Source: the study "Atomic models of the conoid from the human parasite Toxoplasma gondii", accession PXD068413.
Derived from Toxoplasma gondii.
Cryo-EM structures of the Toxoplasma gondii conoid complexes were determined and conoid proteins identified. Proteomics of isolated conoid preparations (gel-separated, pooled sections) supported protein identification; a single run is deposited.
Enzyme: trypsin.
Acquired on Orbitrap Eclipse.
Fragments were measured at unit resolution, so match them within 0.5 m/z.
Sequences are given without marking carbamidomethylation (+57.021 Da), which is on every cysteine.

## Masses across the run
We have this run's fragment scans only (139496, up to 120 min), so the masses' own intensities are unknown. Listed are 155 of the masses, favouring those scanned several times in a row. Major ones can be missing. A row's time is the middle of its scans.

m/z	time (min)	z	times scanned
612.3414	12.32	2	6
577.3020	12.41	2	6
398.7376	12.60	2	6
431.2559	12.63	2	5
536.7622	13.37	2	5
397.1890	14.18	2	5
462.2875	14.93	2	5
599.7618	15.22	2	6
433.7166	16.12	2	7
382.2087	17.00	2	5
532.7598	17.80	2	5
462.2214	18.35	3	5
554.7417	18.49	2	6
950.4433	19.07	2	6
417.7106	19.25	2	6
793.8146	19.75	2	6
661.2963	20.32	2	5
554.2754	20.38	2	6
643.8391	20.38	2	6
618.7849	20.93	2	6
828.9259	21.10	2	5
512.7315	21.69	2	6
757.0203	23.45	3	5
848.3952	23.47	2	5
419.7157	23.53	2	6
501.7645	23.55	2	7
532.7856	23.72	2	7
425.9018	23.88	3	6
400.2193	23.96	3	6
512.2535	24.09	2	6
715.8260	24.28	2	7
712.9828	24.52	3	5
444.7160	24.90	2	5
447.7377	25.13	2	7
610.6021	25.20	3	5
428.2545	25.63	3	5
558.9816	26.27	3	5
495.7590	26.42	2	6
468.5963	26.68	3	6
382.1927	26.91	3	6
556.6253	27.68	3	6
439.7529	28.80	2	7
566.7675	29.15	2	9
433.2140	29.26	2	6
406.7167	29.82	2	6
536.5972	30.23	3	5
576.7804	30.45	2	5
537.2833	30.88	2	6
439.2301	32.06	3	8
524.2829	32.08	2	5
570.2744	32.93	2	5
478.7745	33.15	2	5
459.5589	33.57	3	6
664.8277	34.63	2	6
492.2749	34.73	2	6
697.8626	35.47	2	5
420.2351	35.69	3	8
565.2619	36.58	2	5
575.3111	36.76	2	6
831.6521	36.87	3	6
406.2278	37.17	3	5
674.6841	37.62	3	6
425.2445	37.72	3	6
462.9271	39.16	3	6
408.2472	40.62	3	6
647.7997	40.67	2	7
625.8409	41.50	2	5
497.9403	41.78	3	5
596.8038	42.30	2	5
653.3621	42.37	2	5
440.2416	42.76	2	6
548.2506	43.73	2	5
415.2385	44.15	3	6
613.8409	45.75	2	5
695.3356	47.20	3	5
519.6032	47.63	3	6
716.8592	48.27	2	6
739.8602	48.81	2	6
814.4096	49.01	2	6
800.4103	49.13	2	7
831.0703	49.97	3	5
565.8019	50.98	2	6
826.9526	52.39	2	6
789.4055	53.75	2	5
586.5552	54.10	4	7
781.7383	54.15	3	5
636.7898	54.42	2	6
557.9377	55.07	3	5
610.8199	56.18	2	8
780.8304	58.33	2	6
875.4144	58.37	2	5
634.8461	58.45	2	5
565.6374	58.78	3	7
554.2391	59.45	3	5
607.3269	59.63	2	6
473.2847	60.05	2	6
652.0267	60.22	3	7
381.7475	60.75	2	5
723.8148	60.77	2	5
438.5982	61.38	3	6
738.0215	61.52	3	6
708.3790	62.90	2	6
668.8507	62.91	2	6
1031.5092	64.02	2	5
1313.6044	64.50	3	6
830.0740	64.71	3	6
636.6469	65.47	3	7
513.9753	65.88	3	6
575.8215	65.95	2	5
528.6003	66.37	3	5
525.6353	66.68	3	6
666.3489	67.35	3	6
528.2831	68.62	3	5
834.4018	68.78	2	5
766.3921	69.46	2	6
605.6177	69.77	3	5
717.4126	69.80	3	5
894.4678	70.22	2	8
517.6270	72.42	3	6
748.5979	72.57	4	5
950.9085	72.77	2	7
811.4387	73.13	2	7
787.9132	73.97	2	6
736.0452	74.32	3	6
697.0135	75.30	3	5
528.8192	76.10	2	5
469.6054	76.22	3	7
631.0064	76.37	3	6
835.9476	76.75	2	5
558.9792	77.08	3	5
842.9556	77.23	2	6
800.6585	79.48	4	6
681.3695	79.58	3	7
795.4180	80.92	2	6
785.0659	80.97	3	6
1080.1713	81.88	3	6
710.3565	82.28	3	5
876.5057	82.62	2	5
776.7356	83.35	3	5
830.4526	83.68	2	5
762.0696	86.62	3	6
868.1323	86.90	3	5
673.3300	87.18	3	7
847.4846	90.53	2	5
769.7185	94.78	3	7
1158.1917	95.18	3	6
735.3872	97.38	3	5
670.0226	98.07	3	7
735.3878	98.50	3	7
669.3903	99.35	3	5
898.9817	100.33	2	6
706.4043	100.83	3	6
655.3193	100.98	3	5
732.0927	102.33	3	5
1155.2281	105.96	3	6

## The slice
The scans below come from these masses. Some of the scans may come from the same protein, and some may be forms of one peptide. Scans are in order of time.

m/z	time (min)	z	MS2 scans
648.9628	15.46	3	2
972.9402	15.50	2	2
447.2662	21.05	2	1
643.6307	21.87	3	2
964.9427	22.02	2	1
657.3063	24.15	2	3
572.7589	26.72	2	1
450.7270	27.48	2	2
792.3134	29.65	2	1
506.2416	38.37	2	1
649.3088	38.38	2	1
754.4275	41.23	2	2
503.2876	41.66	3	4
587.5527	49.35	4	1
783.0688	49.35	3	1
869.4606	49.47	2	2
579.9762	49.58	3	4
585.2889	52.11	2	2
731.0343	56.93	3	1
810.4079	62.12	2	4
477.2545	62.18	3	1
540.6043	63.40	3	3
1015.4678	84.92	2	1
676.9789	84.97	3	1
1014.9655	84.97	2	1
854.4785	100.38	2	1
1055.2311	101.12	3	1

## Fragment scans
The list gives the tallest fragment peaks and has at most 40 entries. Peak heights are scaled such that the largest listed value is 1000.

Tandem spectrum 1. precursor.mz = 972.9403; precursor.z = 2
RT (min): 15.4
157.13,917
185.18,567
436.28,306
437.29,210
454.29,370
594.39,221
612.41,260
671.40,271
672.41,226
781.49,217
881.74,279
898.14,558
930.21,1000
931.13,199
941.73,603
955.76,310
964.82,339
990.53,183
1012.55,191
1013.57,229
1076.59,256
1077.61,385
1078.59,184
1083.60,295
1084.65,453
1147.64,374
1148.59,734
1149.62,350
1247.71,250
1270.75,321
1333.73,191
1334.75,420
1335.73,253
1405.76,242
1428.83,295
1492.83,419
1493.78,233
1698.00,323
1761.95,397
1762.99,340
Leading candidate: SPPTASASVASSGSSPHM[+15.9949]DR [90%]
From: ATPTG10-like domain-containing protein (TGME49_214930, A0A125YMA8)
Marked peaks:
157.13	a2
185.18	b2
1147.64	y11
454.29	b5
436.28	b5-H2O
1083.60	b13-NH3
671.40	y5
612.41	b7
1076.59	y10
594.39	b7-H2O
781.49	b9-NH3
437.29	y3
1333.73	y13

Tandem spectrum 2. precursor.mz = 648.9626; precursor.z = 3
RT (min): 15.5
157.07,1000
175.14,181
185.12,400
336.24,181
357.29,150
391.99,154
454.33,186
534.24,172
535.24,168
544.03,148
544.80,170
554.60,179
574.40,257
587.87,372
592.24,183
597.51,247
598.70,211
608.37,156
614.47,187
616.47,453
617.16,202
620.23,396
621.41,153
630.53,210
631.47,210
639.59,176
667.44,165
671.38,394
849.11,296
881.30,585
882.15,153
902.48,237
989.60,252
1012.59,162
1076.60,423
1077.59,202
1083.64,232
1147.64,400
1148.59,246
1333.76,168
The same neutral mass as scan 1, in a different charge state and at about the same time. The peaks in common include that scan's b2, b5, y5, y10, y11 and y13.
Leading candidate: SPPTASASVASSGSSPHM[+15.9949]DR [99%]
From: ATPTG10-like domain-containing protein (TGME49_214930, A0A125YMA8)
Marked peaks:
157.07	a2
881.30	y18^2
1076.60	y10
1147.64	y11
185.12	b2
620.23	y19^3
671.38	y5
587.87	y18^3
574.40	y4
989.60	y9
1148.59	y11 M+1
902.48	y8
1077.59	y10 M+1
454.33	b5
336.24	y5^2
175.14	y1
1333.76	y13
667.44	y13^2

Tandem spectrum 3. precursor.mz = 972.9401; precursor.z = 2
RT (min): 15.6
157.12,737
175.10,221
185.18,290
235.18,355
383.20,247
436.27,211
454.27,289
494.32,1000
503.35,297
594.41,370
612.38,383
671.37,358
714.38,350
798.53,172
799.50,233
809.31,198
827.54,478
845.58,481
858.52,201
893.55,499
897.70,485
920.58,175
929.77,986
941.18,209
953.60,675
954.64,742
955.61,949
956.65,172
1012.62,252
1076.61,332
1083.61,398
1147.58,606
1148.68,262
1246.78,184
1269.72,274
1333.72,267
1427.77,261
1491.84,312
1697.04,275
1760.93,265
The same neutral mass as scan 2, in a different charge state and at about the same time. The peaks in common include scan 2's b2, b5, y1, y5, y10, y11 and y13.
Leading candidate: SPPTASASVASSGSSPHM[+15.9949]DR [99%]
From: ATPTG10-like domain-containing protein (TGME49_214930, A0A125YMA8)
Marked peaks:
929.77	y19^2
157.12	a2
1147.58	y11
845.58	y7
612.38	b7
594.41	b7-H2O
671.37	y5
1076.61	y10
1491.84	y15
185.18	b2
454.27	b5
1333.72	y13
1760.93	y18
1148.68	y11 M+1
383.20	b4
175.10	y1
436.27	b5-H2O
1246.78	y12
920.58	y19-H2O^2
798.53	b9

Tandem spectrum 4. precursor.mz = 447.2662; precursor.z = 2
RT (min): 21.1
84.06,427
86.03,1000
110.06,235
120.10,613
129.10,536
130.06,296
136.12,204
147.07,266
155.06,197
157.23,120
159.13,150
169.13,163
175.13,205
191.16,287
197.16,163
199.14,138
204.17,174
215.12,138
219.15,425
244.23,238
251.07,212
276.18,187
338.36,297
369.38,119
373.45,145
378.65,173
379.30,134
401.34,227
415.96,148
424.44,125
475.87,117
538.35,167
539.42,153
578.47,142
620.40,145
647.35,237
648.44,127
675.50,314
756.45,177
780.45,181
Leading candidate: FAPVGFKK [70%]
From: 60S ribosomal protein L27, putative (TGME49_312680, A0A125YTD0), if the peptide is right
Marked peaks:
129.10	y1-H2O
219.15	b2
675.50	y6
338.36	y6^2
191.16	a2
147.07	y1
578.47	y5

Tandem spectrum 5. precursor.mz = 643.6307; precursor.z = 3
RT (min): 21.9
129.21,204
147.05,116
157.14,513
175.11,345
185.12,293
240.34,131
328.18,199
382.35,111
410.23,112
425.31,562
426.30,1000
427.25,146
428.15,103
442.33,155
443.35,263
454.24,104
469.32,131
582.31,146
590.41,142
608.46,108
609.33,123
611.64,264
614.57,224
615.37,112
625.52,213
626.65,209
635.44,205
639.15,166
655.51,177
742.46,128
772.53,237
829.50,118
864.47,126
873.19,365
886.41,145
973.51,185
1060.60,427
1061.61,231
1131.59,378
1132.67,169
Relative to scan 3, this peptide measures about 16.00 Da lighter. Recurring here: that scan's b2, b5 and y1. Moved by the same mass: that scan's y5 to 655.51, y7 to 829.50, y10 to 1060.60, y11 to 1131.59.
Leading candidate: SPPTASASVASSGSSPHMDR [99%]
From: ATPTG10-like domain-containing protein (TGME49_214930, A0A125YMA8)
Marked peaks:
426.30	b10-H2O^2 or a5
157.14	a2
1060.60	y10
1131.59	y11
873.19	y18^2
175.11	y1
185.12	b2
1061.61	y10 M+1
328.18	y5^2
973.51	y9
655.51	y5
1132.67	y11 M+1
886.41	y8
742.46	y6
829.50	y7
454.24	b5

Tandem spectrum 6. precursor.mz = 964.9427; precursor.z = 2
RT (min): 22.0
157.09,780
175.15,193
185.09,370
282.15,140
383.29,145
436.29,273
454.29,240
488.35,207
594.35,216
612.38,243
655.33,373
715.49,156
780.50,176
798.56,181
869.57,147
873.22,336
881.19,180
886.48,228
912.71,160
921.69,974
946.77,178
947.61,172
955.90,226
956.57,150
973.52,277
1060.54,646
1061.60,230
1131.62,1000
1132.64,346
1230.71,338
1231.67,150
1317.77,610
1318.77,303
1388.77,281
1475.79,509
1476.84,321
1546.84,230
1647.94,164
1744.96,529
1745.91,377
Same neutral mass as scan 5, at another charge and at about the same time. The peaks in common include that scan's b5, y1, y5, y8, y9, y10, y11 and y18^2.
Leading candidate: SPPTASASVASSGSSPHMDR [99%]
From: ATPTG10-like domain-containing protein (TGME49_214930, A0A125YMA8)
Marked peaks:
1131.62	y11
921.69	y19^2
157.09	a2 or y1-H2O
1060.54	y10
1317.77	y13
1744.96	y18
1475.79	y15
1745.91	y18 M+1
655.33	y5
185.09	b2
1132.64	y11 M+1
1230.71	y12
873.22	y18^2
1476.84	y15 M+1
1318.77	y13 M+1
1388.77	y14
973.52	y9
436.29	b5-H2O
612.38	b7
454.29	b5
1546.84	y16
1061.60	y10 M+1
886.48	y8
955.90	parent-H2O^2
594.35	b7-H2O
175.15	y1
798.56	b9
780.50	b9-H2O
1647.94	y17
912.71	y19-H2O^2
1231.67	y12 M+1
869.57	b10
383.29	b4
282.15	b3

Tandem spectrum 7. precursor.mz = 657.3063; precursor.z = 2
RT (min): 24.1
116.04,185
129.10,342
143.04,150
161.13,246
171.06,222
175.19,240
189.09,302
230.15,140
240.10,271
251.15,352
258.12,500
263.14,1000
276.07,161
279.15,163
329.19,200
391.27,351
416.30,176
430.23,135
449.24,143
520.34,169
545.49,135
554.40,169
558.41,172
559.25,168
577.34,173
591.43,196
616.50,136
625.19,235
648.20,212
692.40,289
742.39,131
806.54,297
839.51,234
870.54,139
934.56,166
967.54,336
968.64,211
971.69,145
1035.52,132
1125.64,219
Leading candidate: STSAGAM[+15.9949]TAEKPF [99%]
From: ATPTG10-like domain-containing protein (TGME49_214930, A0A125YMA8)
Marked peaks:
263.14	y2
258.12	b3-H2O
391.27	y3
967.54	y9
189.09	b2
692.40	y6
161.13	a2
839.51	y7
171.06	b2-H2O
1125.64	y11
648.20	parent-H2O^2
968.64	y9 M+1
329.19	b4-H2O
591.43	y5
520.34	y4
276.07	b3

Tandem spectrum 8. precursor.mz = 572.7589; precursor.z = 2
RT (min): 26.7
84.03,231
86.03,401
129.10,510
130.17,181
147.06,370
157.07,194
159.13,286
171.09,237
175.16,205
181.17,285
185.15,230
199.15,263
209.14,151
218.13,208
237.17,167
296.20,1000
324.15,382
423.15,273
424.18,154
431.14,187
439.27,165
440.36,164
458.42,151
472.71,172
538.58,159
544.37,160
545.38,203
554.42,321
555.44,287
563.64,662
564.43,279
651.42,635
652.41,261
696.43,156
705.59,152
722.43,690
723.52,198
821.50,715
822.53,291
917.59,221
Leading candidate: CYVAPDTYR [99%]
From: 60S ribosomal protein L27, putative (TGME49_312680, A0A125YTD0)
Marked peaks:
296.20	a2
821.50	y7
722.43	y6
563.64	parent-H2O^2
651.42	y5
324.15	b2
554.42	y4
822.53	y7 M+1
423.15	b3
652.41	y5 M+1
175.16	y1
723.52	y6 M+1
439.27	y3

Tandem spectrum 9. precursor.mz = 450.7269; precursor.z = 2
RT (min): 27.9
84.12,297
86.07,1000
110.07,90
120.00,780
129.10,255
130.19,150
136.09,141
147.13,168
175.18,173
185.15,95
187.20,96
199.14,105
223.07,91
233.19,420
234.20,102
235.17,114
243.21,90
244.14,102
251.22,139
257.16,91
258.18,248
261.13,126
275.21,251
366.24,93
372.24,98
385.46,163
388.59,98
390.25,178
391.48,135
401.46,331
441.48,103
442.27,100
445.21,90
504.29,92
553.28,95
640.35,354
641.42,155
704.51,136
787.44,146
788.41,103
Leading candidate: LFSYDQK [99%]
From: ATPTG10-like domain-containing protein (TGME49_214930, A0A125YMA8)
Marked peaks:
120.00	Imm-F
233.19	a2
640.35	y5
129.10	y1-H2O
275.21	y2
258.18	y2-NH3
390.25	y3
147.13	y1
641.42	y5 M+1
787.44	y6
136.09	Imm-Y
261.13	b2
372.24	y3-H2O
553.28	y4
257.16	y2-H2O
243.21	b2-H2O

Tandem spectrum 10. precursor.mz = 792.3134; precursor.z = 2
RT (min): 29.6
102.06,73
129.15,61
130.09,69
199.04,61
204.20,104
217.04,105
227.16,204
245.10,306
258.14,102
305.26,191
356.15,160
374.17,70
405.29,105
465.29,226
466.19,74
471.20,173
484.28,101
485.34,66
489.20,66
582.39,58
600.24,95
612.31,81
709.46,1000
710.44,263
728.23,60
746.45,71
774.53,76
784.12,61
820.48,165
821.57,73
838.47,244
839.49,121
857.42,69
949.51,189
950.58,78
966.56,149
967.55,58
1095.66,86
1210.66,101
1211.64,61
Leading candidate: EDEDEQEPFCTGK [99%]
From: Transmembrane protein (TGME49_321590, S8GK59)
Marked peaks:
709.46	y6
245.10	b2
710.44	y6 M+1
838.47	y7
465.29	y4
227.16	b2-H2O
305.26	y3
949.51	y8-NH3
471.20	b4-H2O
820.48	y7-H2O
356.15	b3-H2O
966.56	y8
839.49	y7 M+1
217.04	a2
204.20	y2
1210.66	y10
600.24	b5-H2O
1095.66	y9
612.31	y5
950.58	y8-NH3 M+1
466.19	y4 M+1
102.06	a1
821.57	y7-H2O M+1
746.45	b6
374.17	b3
857.42	b7-H2O
130.09	y1-NH3
489.20	b4
1211.64	y10 M+1
129.15	y1-H2O
728.23	b6-H2O
967.55	y8 M+1

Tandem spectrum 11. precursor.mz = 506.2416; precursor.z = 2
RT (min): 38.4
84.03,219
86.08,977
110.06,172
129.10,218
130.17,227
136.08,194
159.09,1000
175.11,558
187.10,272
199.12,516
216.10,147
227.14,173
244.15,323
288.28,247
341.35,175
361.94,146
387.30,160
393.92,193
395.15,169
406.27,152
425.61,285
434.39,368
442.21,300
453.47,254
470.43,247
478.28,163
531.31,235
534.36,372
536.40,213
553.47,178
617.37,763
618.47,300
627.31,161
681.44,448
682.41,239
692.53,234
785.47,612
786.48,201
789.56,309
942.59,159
Leading candidate: SGWM[+15.9949]M[+15.9949]VIR [99%]
From: Transmembrane protein (TGME49_321590, S8GK59)
Marked peaks:
159.09	Imm-W
86.08	Imm-L/I
175.11	y1
681.44	y5
534.36	y4
434.39	y6^2
288.28	y2
682.41	y5 M+1
341.35	y5^2
478.28	b4
387.30	y3

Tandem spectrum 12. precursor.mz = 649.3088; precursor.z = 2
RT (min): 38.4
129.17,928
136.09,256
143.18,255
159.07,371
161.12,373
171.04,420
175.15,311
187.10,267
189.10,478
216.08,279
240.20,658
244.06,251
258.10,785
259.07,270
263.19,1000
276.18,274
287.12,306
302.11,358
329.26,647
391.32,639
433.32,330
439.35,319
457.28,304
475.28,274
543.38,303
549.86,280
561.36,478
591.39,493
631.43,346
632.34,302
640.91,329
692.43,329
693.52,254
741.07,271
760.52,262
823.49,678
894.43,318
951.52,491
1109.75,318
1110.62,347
Relative to scan 7, this peptide measures about 15.99 Da lighter. The peaks in common include that scan's b2, b3, y2, y3, y5 and y6. Shifted by that mass: scan 7's y7 to 823.49, y9 to 951.52, y11 to 1109.75.
Leading candidate: STSAGAMTAEKPF [99%]
From: ATPTG10-like domain-containing protein (TGME49_214930, A0A125YMA8)
Marked peaks:
263.19	y2
258.10	b3-H2O
823.49	y7
329.26	b4-H2O
391.32	y3
591.39	y5
951.52	y9
189.10	b2
171.04	b2-H2O
161.12	a2
692.43	y6
1109.75	y11
894.43	y8
457.28	b6-H2O
276.18	b3
475.28	b6
760.52	b9-H2O

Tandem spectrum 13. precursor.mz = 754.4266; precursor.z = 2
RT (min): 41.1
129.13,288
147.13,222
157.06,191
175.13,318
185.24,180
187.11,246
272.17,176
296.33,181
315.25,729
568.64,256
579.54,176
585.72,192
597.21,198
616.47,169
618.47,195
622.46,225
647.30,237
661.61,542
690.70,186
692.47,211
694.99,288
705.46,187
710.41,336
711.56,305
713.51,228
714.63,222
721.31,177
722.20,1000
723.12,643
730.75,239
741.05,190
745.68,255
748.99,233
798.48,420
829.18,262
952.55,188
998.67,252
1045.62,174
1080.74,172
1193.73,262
Leading candidate: TLGTHSLPTTALPAK [99%]
From: Transmembrane protein (TGME49_321590, S8GK59)
Marked peaks:
315.25	y3
798.48	y8
710.41	b7
694.99	y14-H2O^2
129.13	y1-H2O
1193.73	b12
568.64	y11^2
745.68	parent-H2O^2
998.67	y10
187.11	a2
647.30	y13^2
147.13	y1
692.47	b7-H2O
597.21	b6
272.17	b3
1080.74	b11

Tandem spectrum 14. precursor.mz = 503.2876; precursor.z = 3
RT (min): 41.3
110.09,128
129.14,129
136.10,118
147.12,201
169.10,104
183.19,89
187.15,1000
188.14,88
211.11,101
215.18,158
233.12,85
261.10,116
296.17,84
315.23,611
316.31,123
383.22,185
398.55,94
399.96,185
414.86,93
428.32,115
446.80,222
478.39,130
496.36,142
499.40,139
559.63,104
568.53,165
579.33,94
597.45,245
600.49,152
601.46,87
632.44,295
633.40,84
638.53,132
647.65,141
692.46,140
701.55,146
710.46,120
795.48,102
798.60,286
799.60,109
Same neutral mass as scan 13, at another charge and at about the same time. Recurring here: scan 13's b7, y1, y3, y8, y11^2 and y13^2.
Leading candidate: TLGTHSLPTTALPAK [99%]
From: Transmembrane protein (TGME49_321590, S8GK59)
Marked peaks:
187.15	a2
315.23	y3
798.60	y8
597.45	b6 or b12^2
147.12	y1
399.96	y8^2
568.53	y11^2
215.18	b2
600.49	y6
701.55	y7
496.36	b10-H2O^2
647.65	y13^2
692.46	b7-H2O
499.40	y5
129.14	y1-H2O
110.09	Imm-H
710.46	b7
428.32	y4
799.60	y8 M+1
579.33	b6-H2O

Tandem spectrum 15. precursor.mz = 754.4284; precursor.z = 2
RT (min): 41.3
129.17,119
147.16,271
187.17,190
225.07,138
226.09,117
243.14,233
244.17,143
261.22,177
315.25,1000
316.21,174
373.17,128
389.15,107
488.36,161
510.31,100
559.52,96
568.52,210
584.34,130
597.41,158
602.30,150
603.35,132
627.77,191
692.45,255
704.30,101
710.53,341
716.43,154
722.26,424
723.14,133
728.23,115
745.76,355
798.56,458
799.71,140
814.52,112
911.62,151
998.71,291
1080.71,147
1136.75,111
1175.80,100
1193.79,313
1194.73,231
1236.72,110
Same neutral mass as scan 14, in a different charge state and at about the same time. Recurring here: that scan's b7, y1, y3, y8 and y11^2.
Leading candidate: TLGTHSLPTTALPAK [99%]
From: Transmembrane protein (TGME49_321590, S8GK59)
Marked peaks:
315.25	y3
798.56	y8
745.76	parent-H2O^2
710.53	b7
1193.79	b12
998.71	y10
147.16	y1
692.45	b7-H2O
1194.73	b12 M+1
568.52	y11^2
187.17	a2
597.41	b6
911.62	y9
1080.71	b11
799.71	y8 M+1
373.17	b4
129.17	y1-H2O
1236.72	y12
704.30	y14^2
510.31	b5
1175.80	b12-H2O
559.52	y11-H2O^2

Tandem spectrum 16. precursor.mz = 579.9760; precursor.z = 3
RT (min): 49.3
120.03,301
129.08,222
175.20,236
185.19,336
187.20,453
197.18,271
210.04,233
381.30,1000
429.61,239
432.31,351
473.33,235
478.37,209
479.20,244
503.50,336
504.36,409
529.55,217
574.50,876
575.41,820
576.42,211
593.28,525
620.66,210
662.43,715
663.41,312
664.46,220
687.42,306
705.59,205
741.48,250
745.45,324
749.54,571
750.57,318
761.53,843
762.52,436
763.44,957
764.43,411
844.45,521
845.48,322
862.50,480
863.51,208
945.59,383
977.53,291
Leading candidate: VLHGADPATLTSAELSR [99%]
From: Transmembrane protein (TGME49_321590, S8GK59)
Marked peaks:
381.30	b8^2
763.44	y7
761.53	b8
575.41	y5
662.43	y6
593.28	b6
862.50	b9
762.52	b8 M+1
764.43	y7 M+1
504.36	y4
185.19	a2
663.41	y6 M+1
977.53	y9
175.20	y1
576.42	y5 M+1
478.37	b5
863.51	b9 M+1

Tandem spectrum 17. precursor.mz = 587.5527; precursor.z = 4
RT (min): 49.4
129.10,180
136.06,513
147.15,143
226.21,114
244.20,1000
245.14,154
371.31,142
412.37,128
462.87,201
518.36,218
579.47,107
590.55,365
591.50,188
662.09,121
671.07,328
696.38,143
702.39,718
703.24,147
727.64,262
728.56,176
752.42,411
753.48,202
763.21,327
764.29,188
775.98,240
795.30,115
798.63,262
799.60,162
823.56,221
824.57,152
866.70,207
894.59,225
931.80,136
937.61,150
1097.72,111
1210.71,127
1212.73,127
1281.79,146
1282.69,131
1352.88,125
Leading candidate: RVDFAYAALCPRPVDEKDPK [99%]
From: ATPTG10-like domain-containing protein (TGME49_214930, A0A125YMA8)
Marked peaks:
244.20	y2
136.06	Imm-Y
752.42	b6
590.55	y10^2
671.07	y11^2
763.21	y13^2
798.63	y14^2
727.64	y12^2
894.59	b8
823.56	b7
518.36	b4
866.70	b15^2
753.48	b6 M+1
824.57	b7 M+1
147.15	y1
371.31	b3
412.37	b7^2
662.09	y11-H2O^2
226.21	y2-H2O

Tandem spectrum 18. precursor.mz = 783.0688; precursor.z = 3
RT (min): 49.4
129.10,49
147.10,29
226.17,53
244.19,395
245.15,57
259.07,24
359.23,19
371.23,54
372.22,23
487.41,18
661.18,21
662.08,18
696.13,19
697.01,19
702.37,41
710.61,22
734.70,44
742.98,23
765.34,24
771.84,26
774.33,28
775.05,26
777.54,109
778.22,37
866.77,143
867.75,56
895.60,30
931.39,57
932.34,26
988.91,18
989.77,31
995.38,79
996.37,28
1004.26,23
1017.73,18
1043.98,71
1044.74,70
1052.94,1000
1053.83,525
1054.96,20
The same neutral mass as scan 17, in a different charge state and at about the same time. Shared peaks include scan 17's b3, b15^2, y1 and y2.
Leading candidate: RVDFAYAALCPRPVDEKDPK [90%]
From: ATPTG10-like domain-containing protein (TGME49_214930, A0A125YMA8)
Marked peaks:
1052.94	b18^2
244.19	y2
866.77	b15^2
777.54	parent-H2O^3
371.23	b3
226.17	y2-H2O
147.10	y1
359.23	y3

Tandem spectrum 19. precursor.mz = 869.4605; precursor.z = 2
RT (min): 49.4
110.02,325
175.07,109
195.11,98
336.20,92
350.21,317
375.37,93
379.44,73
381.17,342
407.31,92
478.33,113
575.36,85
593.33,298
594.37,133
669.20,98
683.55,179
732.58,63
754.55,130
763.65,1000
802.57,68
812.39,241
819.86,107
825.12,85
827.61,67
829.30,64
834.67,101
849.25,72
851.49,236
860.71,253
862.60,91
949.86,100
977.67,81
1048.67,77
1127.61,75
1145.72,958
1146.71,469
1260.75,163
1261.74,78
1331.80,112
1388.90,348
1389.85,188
The same neutral mass as scan 16, at another charge and at about the same time. Shared peaks include that scan's b5, b6, b8^2, b9, y1 and y9.
Leading candidate: VLHGADPATLTSAELSR [99%]
From: Transmembrane protein (TGME49_321590, S8GK59)
Marked peaks:
763.65	y7 or y15^2
1145.72	y11
1146.71	y11 M+1
1388.90	y14
381.17	b8^2
110.02	Imm-H
350.21	b3
593.33	b6
860.71	parent-H2O^2
1389.85	y14 M+1
1260.75	y12
594.37	b6 M+1
754.55	y15-H2O^2
478.33	b5
1331.80	y13
175.07	y1
819.86	y16^2
195.11	b2-H2O
375.37	y3
407.31	b4
862.60	b9
575.36	y5 or b6-H2O
977.67	y9
1261.74	y12 M+1
1127.61	y11-H2O
379.44	a4

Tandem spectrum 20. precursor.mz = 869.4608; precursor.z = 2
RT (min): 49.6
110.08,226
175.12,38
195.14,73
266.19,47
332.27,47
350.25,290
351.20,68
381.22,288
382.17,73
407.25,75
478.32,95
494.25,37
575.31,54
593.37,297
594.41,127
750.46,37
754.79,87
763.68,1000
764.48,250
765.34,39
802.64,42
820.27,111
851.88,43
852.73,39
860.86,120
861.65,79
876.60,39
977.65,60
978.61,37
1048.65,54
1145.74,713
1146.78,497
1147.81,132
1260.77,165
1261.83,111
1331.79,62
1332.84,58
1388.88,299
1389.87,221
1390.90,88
The same precursor as scan 19 and at about the same time. The peaks in common include scan 19's b8^2, y1, y9, y11, y12, y13, y14 and y16^2.
Leading candidate: VLHGADPATLTSAELSR [99%]
From: Transmembrane protein (TGME49_321590, S8GK59)
Marked peaks:
763.68	y7 or y15^2
1145.74	y11
1146.78	y11 M+1
1388.88	y14
593.37	b6
350.25	b3
381.22	b8^2
110.08	Imm-H
1389.87	y14 M+1
1260.77	y12
594.41	b6 M+1
860.86	parent-H2O^2
820.27	y16^2
1261.83	y12 M+1
478.32	b5
407.25	b4
195.14	b2-H2O
351.20	b3 M+1
1331.79	y13
977.65	y9
1332.84	y13 M+1
332.27	b3-H2O
876.60	y8
175.12	y1
978.61	y9 M+1

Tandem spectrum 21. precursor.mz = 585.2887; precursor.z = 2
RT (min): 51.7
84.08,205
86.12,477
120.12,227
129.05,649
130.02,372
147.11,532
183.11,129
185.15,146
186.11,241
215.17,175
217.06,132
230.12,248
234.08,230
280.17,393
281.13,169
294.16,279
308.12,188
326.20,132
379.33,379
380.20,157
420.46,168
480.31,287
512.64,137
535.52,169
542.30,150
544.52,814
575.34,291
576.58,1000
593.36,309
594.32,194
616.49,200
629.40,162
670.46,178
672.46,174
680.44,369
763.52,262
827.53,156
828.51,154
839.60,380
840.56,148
Leading candidate: QTLM[+15.9949]SLWM[+15.9949]K [99%]
From: ATPTG10-like domain-containing protein (TGME49_214930, A0A125YMA8)
Marked peaks:
576.58	parent-H2O^2
129.05	y1-H2O
147.11	y1
86.12	Imm-L/I
680.44	y5
593.36	y4
575.34	y4-H2O
480.31	y3
294.16	y2
230.12	b2
672.46	b6-H2O
827.53	y6
326.20	b3-NH3

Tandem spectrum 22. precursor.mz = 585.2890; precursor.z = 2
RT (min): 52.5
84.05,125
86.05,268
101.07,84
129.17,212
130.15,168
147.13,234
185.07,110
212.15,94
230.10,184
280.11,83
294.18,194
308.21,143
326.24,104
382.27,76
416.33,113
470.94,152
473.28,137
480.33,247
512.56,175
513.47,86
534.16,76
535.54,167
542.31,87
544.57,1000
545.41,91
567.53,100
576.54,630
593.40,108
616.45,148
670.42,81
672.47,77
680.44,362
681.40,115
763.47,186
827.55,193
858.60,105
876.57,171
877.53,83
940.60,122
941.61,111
The same precursor as scan 21. Shared peaks include that scan's b2, y1, y2, y3, y4, y5 and y6.
Leading candidate: QTLM[+15.9949]SLWM[+15.9949]K [99%]
From: ATPTG10-like domain-containing protein (TGME49_214930, A0A125YMA8)
Marked peaks:
576.54	parent-H2O^2
680.44	y5
86.05	Imm-L/I
480.33	y3
147.13	y1
129.17	y1-H2O
294.18	y2
827.55	y6
230.10	b2
876.57	b7
470.94	y7^2
473.28	b4-NH3
940.60	y7
681.40	y5 M+1
593.40	y4
858.60	b7-H2O
326.24	b3-NH3
212.15	b2-H2O
101.07	a1
877.53	b7 M+1
672.47	b6-H2O

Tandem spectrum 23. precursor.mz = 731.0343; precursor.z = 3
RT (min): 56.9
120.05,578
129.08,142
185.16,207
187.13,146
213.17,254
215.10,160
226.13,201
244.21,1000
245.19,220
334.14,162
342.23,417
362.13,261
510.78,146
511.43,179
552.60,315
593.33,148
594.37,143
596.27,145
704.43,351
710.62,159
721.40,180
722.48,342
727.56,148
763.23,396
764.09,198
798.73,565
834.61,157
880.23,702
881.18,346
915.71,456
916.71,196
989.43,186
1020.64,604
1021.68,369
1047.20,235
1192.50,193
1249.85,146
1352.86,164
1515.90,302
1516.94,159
Against scan 17, the neutral mass is about 156.10 Da lighter. Shared peaks include that scan's y2, y12^2, y13^2 and y14^2. Shifted by that mass: that scan's b3 to 215.10 (b2 here), b4 to 362.13 (b3 here), b6 to 596.27 (b5 here).
Leading candidate: VDFAYAALCPRPVDEKDPK [90%]
From: ATPTG10-like domain-containing protein (TGME49_214930, A0A125YMA8)
Marked peaks:
244.21	y2
880.23	y15^2
120.05	Imm-F
798.73	y14^2
915.71	y16^2
342.23	y3-NH3
763.23	y13^2
362.13	b3
226.13	y2-H2O
989.43	y17^2
334.14	a3
215.10	b2
727.56	y12^2
187.13	a2
596.27	b5
129.08	y1-H2O

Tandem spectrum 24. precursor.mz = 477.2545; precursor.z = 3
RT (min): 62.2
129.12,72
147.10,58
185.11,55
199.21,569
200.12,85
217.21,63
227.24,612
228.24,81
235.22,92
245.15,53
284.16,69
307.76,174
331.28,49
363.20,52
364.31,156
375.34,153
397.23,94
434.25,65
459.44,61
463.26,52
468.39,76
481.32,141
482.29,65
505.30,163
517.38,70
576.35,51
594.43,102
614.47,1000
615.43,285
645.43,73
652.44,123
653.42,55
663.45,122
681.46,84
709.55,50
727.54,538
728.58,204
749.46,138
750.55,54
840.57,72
Leading candidate: HPFVLSPFAATDK [99%]
From: ATPTG10-like domain-containing protein (TGME49_214930, A0A125YMA8)
Marked peaks:
505.30	y5
364.31	b3-H2O
375.34	y7^2
481.32	b4
749.46	y7
652.44	y6
663.45	b6-H2O
594.43	b5
235.22	b2
681.46	b6
129.12	y1-H2O
434.25	y4
217.21	b2-H2O
147.10	y1
653.42	y6 M+1
750.55	y7 M+1
245.15	y2-NH3
363.20	y3

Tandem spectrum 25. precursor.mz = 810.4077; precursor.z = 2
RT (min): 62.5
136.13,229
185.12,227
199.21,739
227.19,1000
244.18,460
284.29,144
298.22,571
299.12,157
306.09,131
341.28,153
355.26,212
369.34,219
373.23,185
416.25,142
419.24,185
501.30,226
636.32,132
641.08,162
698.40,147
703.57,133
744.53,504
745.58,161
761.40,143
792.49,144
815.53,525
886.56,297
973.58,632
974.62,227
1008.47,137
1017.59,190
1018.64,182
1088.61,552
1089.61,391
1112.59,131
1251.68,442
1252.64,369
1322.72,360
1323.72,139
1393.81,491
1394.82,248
Leading candidate: LLAAYDSAAGWQEPK [99%]
From: ATPTG10-like domain-containing protein (TGME49_214930, A0A125YMA8)
Marked peaks:
227.19	b2
199.21	a2
973.58	y9
298.22	b3
1088.61	y10
815.53	y7
744.53	y6
1393.81	y13
244.18	y2
1251.68	y11
1089.61	y10 M+1
1252.64	y11 M+1
1322.72	y12
886.56	y8
1394.82	y13 M+1
136.13	Imm-Y
974.62	y9 M+1
501.30	y4
369.34	b4
355.26	y3-H2O
373.23	y3
745.58	y6 M+1
341.28	a4
1323.72	y12 M+1

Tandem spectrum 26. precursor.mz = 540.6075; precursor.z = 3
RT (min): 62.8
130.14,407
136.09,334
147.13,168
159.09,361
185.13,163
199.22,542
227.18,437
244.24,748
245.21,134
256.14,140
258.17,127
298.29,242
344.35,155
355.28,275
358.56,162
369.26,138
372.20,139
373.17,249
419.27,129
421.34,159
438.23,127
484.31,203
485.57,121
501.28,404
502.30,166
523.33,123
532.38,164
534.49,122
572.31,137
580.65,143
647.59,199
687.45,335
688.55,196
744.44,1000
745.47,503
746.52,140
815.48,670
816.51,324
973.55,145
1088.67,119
Same neutral mass as scan 25, in a different charge state and at about the same time. Shared peaks include that scan's b3, b4, y2, y4, y6, y7, y9 and y10.
Leading candidate: LLAAYDSAAGWQEPK [99%]
From: ATPTG10-like domain-containing protein (TGME49_214930, A0A125YMA8)
Marked peaks:
744.44	y6
244.24	y2
815.48	y7
199.22	a2
745.47	y6 M+1
227.18	b2
130.14	y1-NH3
501.28	y4
159.09	Imm-W
687.45	y5
136.09	Imm-Y
816.51	y7 M+1
355.28	y3-H2O
373.17	y3 or y6^2
298.29	b3
484.31	y4-NH3
688.55	y5 M+1
147.13	y1
502.30	y4 M+1
532.38	b5
344.35	y5^2
973.55	y9
369.26	b4
1088.67	y10

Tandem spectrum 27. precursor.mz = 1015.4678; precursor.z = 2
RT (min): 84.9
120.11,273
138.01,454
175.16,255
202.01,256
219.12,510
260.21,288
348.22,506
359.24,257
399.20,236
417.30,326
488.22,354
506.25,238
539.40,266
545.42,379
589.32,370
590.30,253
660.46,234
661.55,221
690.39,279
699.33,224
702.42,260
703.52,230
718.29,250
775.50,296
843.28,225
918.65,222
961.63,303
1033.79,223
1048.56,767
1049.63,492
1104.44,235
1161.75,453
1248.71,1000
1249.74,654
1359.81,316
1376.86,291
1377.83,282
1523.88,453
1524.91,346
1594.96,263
Leading candidate: AM[+15.9949]ESAFQSLSWDDADVLK at M+1 [99%]
From: ATPTG10-like domain-containing protein (TGME49_214930, A0A125YMA8)
Marked peaks:
1248.71	y11
1048.56	y9
1249.74	y11 M+1
219.12	b2
348.22	b3
1049.63	y9 M+1
1523.88	y13
1161.75	y10
545.42	y5
488.22	b5-H2O
1524.91	y13 M+1
417.30	b4-H2O
961.63	y8
775.50	y7
1376.86	y12
260.21	y2
1377.83	y12 M+1
120.11	Imm-F
1594.96	y14
359.24	y3
506.25	b5
660.46	y6

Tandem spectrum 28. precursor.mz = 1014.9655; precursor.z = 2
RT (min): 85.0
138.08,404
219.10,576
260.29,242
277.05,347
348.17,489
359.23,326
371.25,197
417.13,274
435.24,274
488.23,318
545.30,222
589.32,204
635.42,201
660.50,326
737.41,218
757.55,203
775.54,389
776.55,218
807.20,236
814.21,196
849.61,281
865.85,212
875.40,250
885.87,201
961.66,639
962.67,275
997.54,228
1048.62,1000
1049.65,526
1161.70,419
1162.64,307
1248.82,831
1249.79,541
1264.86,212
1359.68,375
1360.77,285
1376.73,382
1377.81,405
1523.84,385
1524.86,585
Leading candidate: AM[+15.9949]ESAFQSLSWDDADVLK [99%]
From: ATPTG10-like domain-containing protein (TGME49_214930, A0A125YMA8)
Marked peaks:
1048.62	y9
1248.82	y11
961.66	y8
219.10	b2
1249.79	y11 M+1
1049.65	y9 M+1
348.17	b3
1161.70	y10
1377.81	y12 M+1
775.54	y7
1523.84	y13
1376.73	y12
660.50	y6
359.23	y3
488.23	b5-H2O
1162.64	y10 M+1
962.67	y8 M+1
417.13	b4-H2O
435.24	b4
260.29	y2
545.30	y5
776.55	y7 M+1
757.55	y7-H2O
635.42	b6-H2O

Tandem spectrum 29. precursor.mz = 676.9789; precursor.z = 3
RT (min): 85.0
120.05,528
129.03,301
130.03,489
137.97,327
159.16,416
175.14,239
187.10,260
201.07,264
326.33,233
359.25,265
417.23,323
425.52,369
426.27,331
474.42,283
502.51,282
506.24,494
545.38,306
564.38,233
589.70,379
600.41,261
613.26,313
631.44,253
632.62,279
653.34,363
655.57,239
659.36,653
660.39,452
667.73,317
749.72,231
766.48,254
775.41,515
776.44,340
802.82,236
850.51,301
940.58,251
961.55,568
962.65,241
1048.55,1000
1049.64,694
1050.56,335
The same neutral mass as scan 28, at another charge and at about the same time. The peaks in common include scan 28's y3, y5, y6, y7, y8 and y9.
Leading candidate: AM[+15.9949]ESAFQSLSWDDADVLK [99%]
From: ATPTG10-like domain-containing protein (TGME49_214930, A0A125YMA8)
Marked peaks:
1048.55	y9
1049.64	y9 M+1
961.55	y8
120.05	Imm-F
775.41	y7
506.24	b5
660.39	y6
159.16	Imm-W
653.34	b6
417.23	b4-H2O
545.38	y5
474.42	y4
359.25	y3
201.07	b2-H2O
962.65	y8 M+1

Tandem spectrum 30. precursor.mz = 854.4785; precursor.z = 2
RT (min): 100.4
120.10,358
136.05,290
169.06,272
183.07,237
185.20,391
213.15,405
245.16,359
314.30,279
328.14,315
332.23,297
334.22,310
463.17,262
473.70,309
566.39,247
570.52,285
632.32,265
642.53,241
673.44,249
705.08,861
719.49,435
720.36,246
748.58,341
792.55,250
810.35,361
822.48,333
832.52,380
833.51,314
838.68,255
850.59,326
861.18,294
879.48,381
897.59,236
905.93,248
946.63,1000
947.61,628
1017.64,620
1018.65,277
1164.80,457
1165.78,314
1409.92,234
Leading candidate: LVSPFFANLSGLSSLR [99%]
From: Phytanoyl-CoA dioxygenase (PhyH) superfamily protein (TGME49_217830, S8EUX2)
Marked peaks:
946.63	y9
705.08	y13^2
947.61	y9 M+1
1017.64	y10
1164.80	y11
719.49	y7
213.15	b2
185.20	a2
832.52	y8
120.10	Imm-F
748.58	y14^2
1165.78	y11 M+1
473.70	y9^2
1018.65	y10 M+1
632.32	y6
673.44	b6-H2O
720.36	y7 M+1

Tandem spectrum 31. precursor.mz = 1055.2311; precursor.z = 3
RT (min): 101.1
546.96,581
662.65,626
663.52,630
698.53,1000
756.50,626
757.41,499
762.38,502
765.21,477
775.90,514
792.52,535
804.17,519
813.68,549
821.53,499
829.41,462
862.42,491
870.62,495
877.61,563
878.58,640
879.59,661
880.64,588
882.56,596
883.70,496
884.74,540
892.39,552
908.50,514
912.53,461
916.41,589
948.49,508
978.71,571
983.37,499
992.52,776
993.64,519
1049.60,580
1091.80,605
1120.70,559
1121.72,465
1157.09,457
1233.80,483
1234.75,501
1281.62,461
Leading candidate: LIQRPGDVIVYSAVASCVIATADVGM[+15.9949]QALK at M+2 [90%]
From: Transmembrane protein (TGME49_321590, S8GK59)
Marked peaks:
879.59	b8
663.52	y6
756.50	b14^2
1091.80	b10
1049.60	y10
877.61	y8
1120.70	y11
948.49	y9
762.38	y7
1233.80	y12
1121.72	y11 M+1

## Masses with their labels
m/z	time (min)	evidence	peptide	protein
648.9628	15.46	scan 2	SPPTASASVASSGSSPHM[+15.9949]DR	ATPTG10-like domain-containing protein (A0A125YMA8)
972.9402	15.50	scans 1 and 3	SPPTASASVASSGSSPHM[+15.9949]DR	ATPTG10-like domain-containing protein (A0A125YMA8)
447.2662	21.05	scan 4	FAPVGFKK (uncertain)	60S ribosomal protein L27, putative (A0A125YTD0), if the peptide is right
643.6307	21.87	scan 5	SPPTASASVASSGSSPHMDR	ATPTG10-like domain-containing protein (A0A125YMA8)
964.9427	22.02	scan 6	SPPTASASVASSGSSPHMDR	ATPTG10-like domain-containing protein (A0A125YMA8)
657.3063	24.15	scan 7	STSAGAM[+15.9949]TAEKPF	ATPTG10-like domain-containing protein (A0A125YMA8)
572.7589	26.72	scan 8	CYVAPDTYR	60S ribosomal protein L27, putative (A0A125YTD0)
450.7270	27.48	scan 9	LFSYDQK	ATPTG10-like domain-containing protein (A0A125YMA8)
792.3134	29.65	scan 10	EDEDEQEPFCTGK	Transmembrane protein (S8GK59)
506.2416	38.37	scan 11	SGWM[+15.9949]M[+15.9949]VIR	Transmembrane protein (S8GK59)
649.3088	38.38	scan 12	STSAGAMTAEKPF	ATPTG10-like domain-containing protein (A0A125YMA8)
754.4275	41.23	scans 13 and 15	TLGTHSLPTTALPAK	Transmembrane protein (S8GK59)
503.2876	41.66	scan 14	TLGTHSLPTTALPAK	Transmembrane protein (S8GK59)
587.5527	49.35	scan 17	RVDFAYAALCPRPVDEKDPK	ATPTG10-like domain-containing protein (A0A125YMA8)
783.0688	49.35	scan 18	RVDFAYAALCPRPVDEKDPK	ATPTG10-like domain-containing protein (A0A125YMA8)
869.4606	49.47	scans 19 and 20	VLHGADPATLTSAELSR	Transmembrane protein (S8GK59)
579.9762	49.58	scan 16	VLHGADPATLTSAELSR	Transmembrane protein (S8GK59)
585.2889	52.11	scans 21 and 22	QTLM[+15.9949]SLWM[+15.9949]K	ATPTG10-like domain-containing protein (A0A125YMA8)
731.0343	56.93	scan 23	VDFAYAALCPRPVDEKDPK	ATPTG10-like domain-containing protein (A0A125YMA8)
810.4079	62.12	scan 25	LLAAYDSAAGWQEPK	ATPTG10-like domain-containing protein (A0A125YMA8)
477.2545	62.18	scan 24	HPFVLSPFAATDK	ATPTG10-like domain-containing protein (A0A125YMA8)
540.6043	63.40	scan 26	LLAAYDSAAGWQEPK	ATPTG10-like domain-containing protein (A0A125YMA8)
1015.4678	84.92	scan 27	AM[+15.9949]ESAFQSLSWDDADVLK at M+1	ATPTG10-like domain-containing protein (A0A125YMA8)
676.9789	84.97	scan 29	AM[+15.9949]ESAFQSLSWDDADVLK	ATPTG10-like domain-containing protein (A0A125YMA8)
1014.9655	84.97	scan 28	AM[+15.9949]ESAFQSLSWDDADVLK	ATPTG10-like domain-containing protein (A0A125YMA8)
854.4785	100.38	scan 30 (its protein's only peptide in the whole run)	LVSPFFANLSGLSSLR	Phytanoyl-CoA dioxygenase (PhyH) superfamily protein (S8EUX2) (rests on one peptide)
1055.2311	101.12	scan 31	LIQRPGDVIVYSAVASCVIATADVGM[+15.9949]QALK at M+2	Transmembrane protein (S8GK59)

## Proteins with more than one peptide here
- Scans 1, 2, 3, 5, 6, 7, 9, 12, 17, 18, 21, 22, 23, 24, 25, 26, 27, 28 and 29: 9 peptides of ATPTG10-like domain-containing protein (TGME49_214930, A0A125YMA8). These scans cover residues 2-21, 28-60, 75-103 and 106-138 of its 138 residues.
- Scans 10, 11, 13, 14, 15, 16, 19, 20 and 31: 5 peptides of Transmembrane protein (TGME49_321590, S8GK59). These scans cover residues 15-27, 108-115, 166-195, 301-317 and 354-368 of its 386 residues.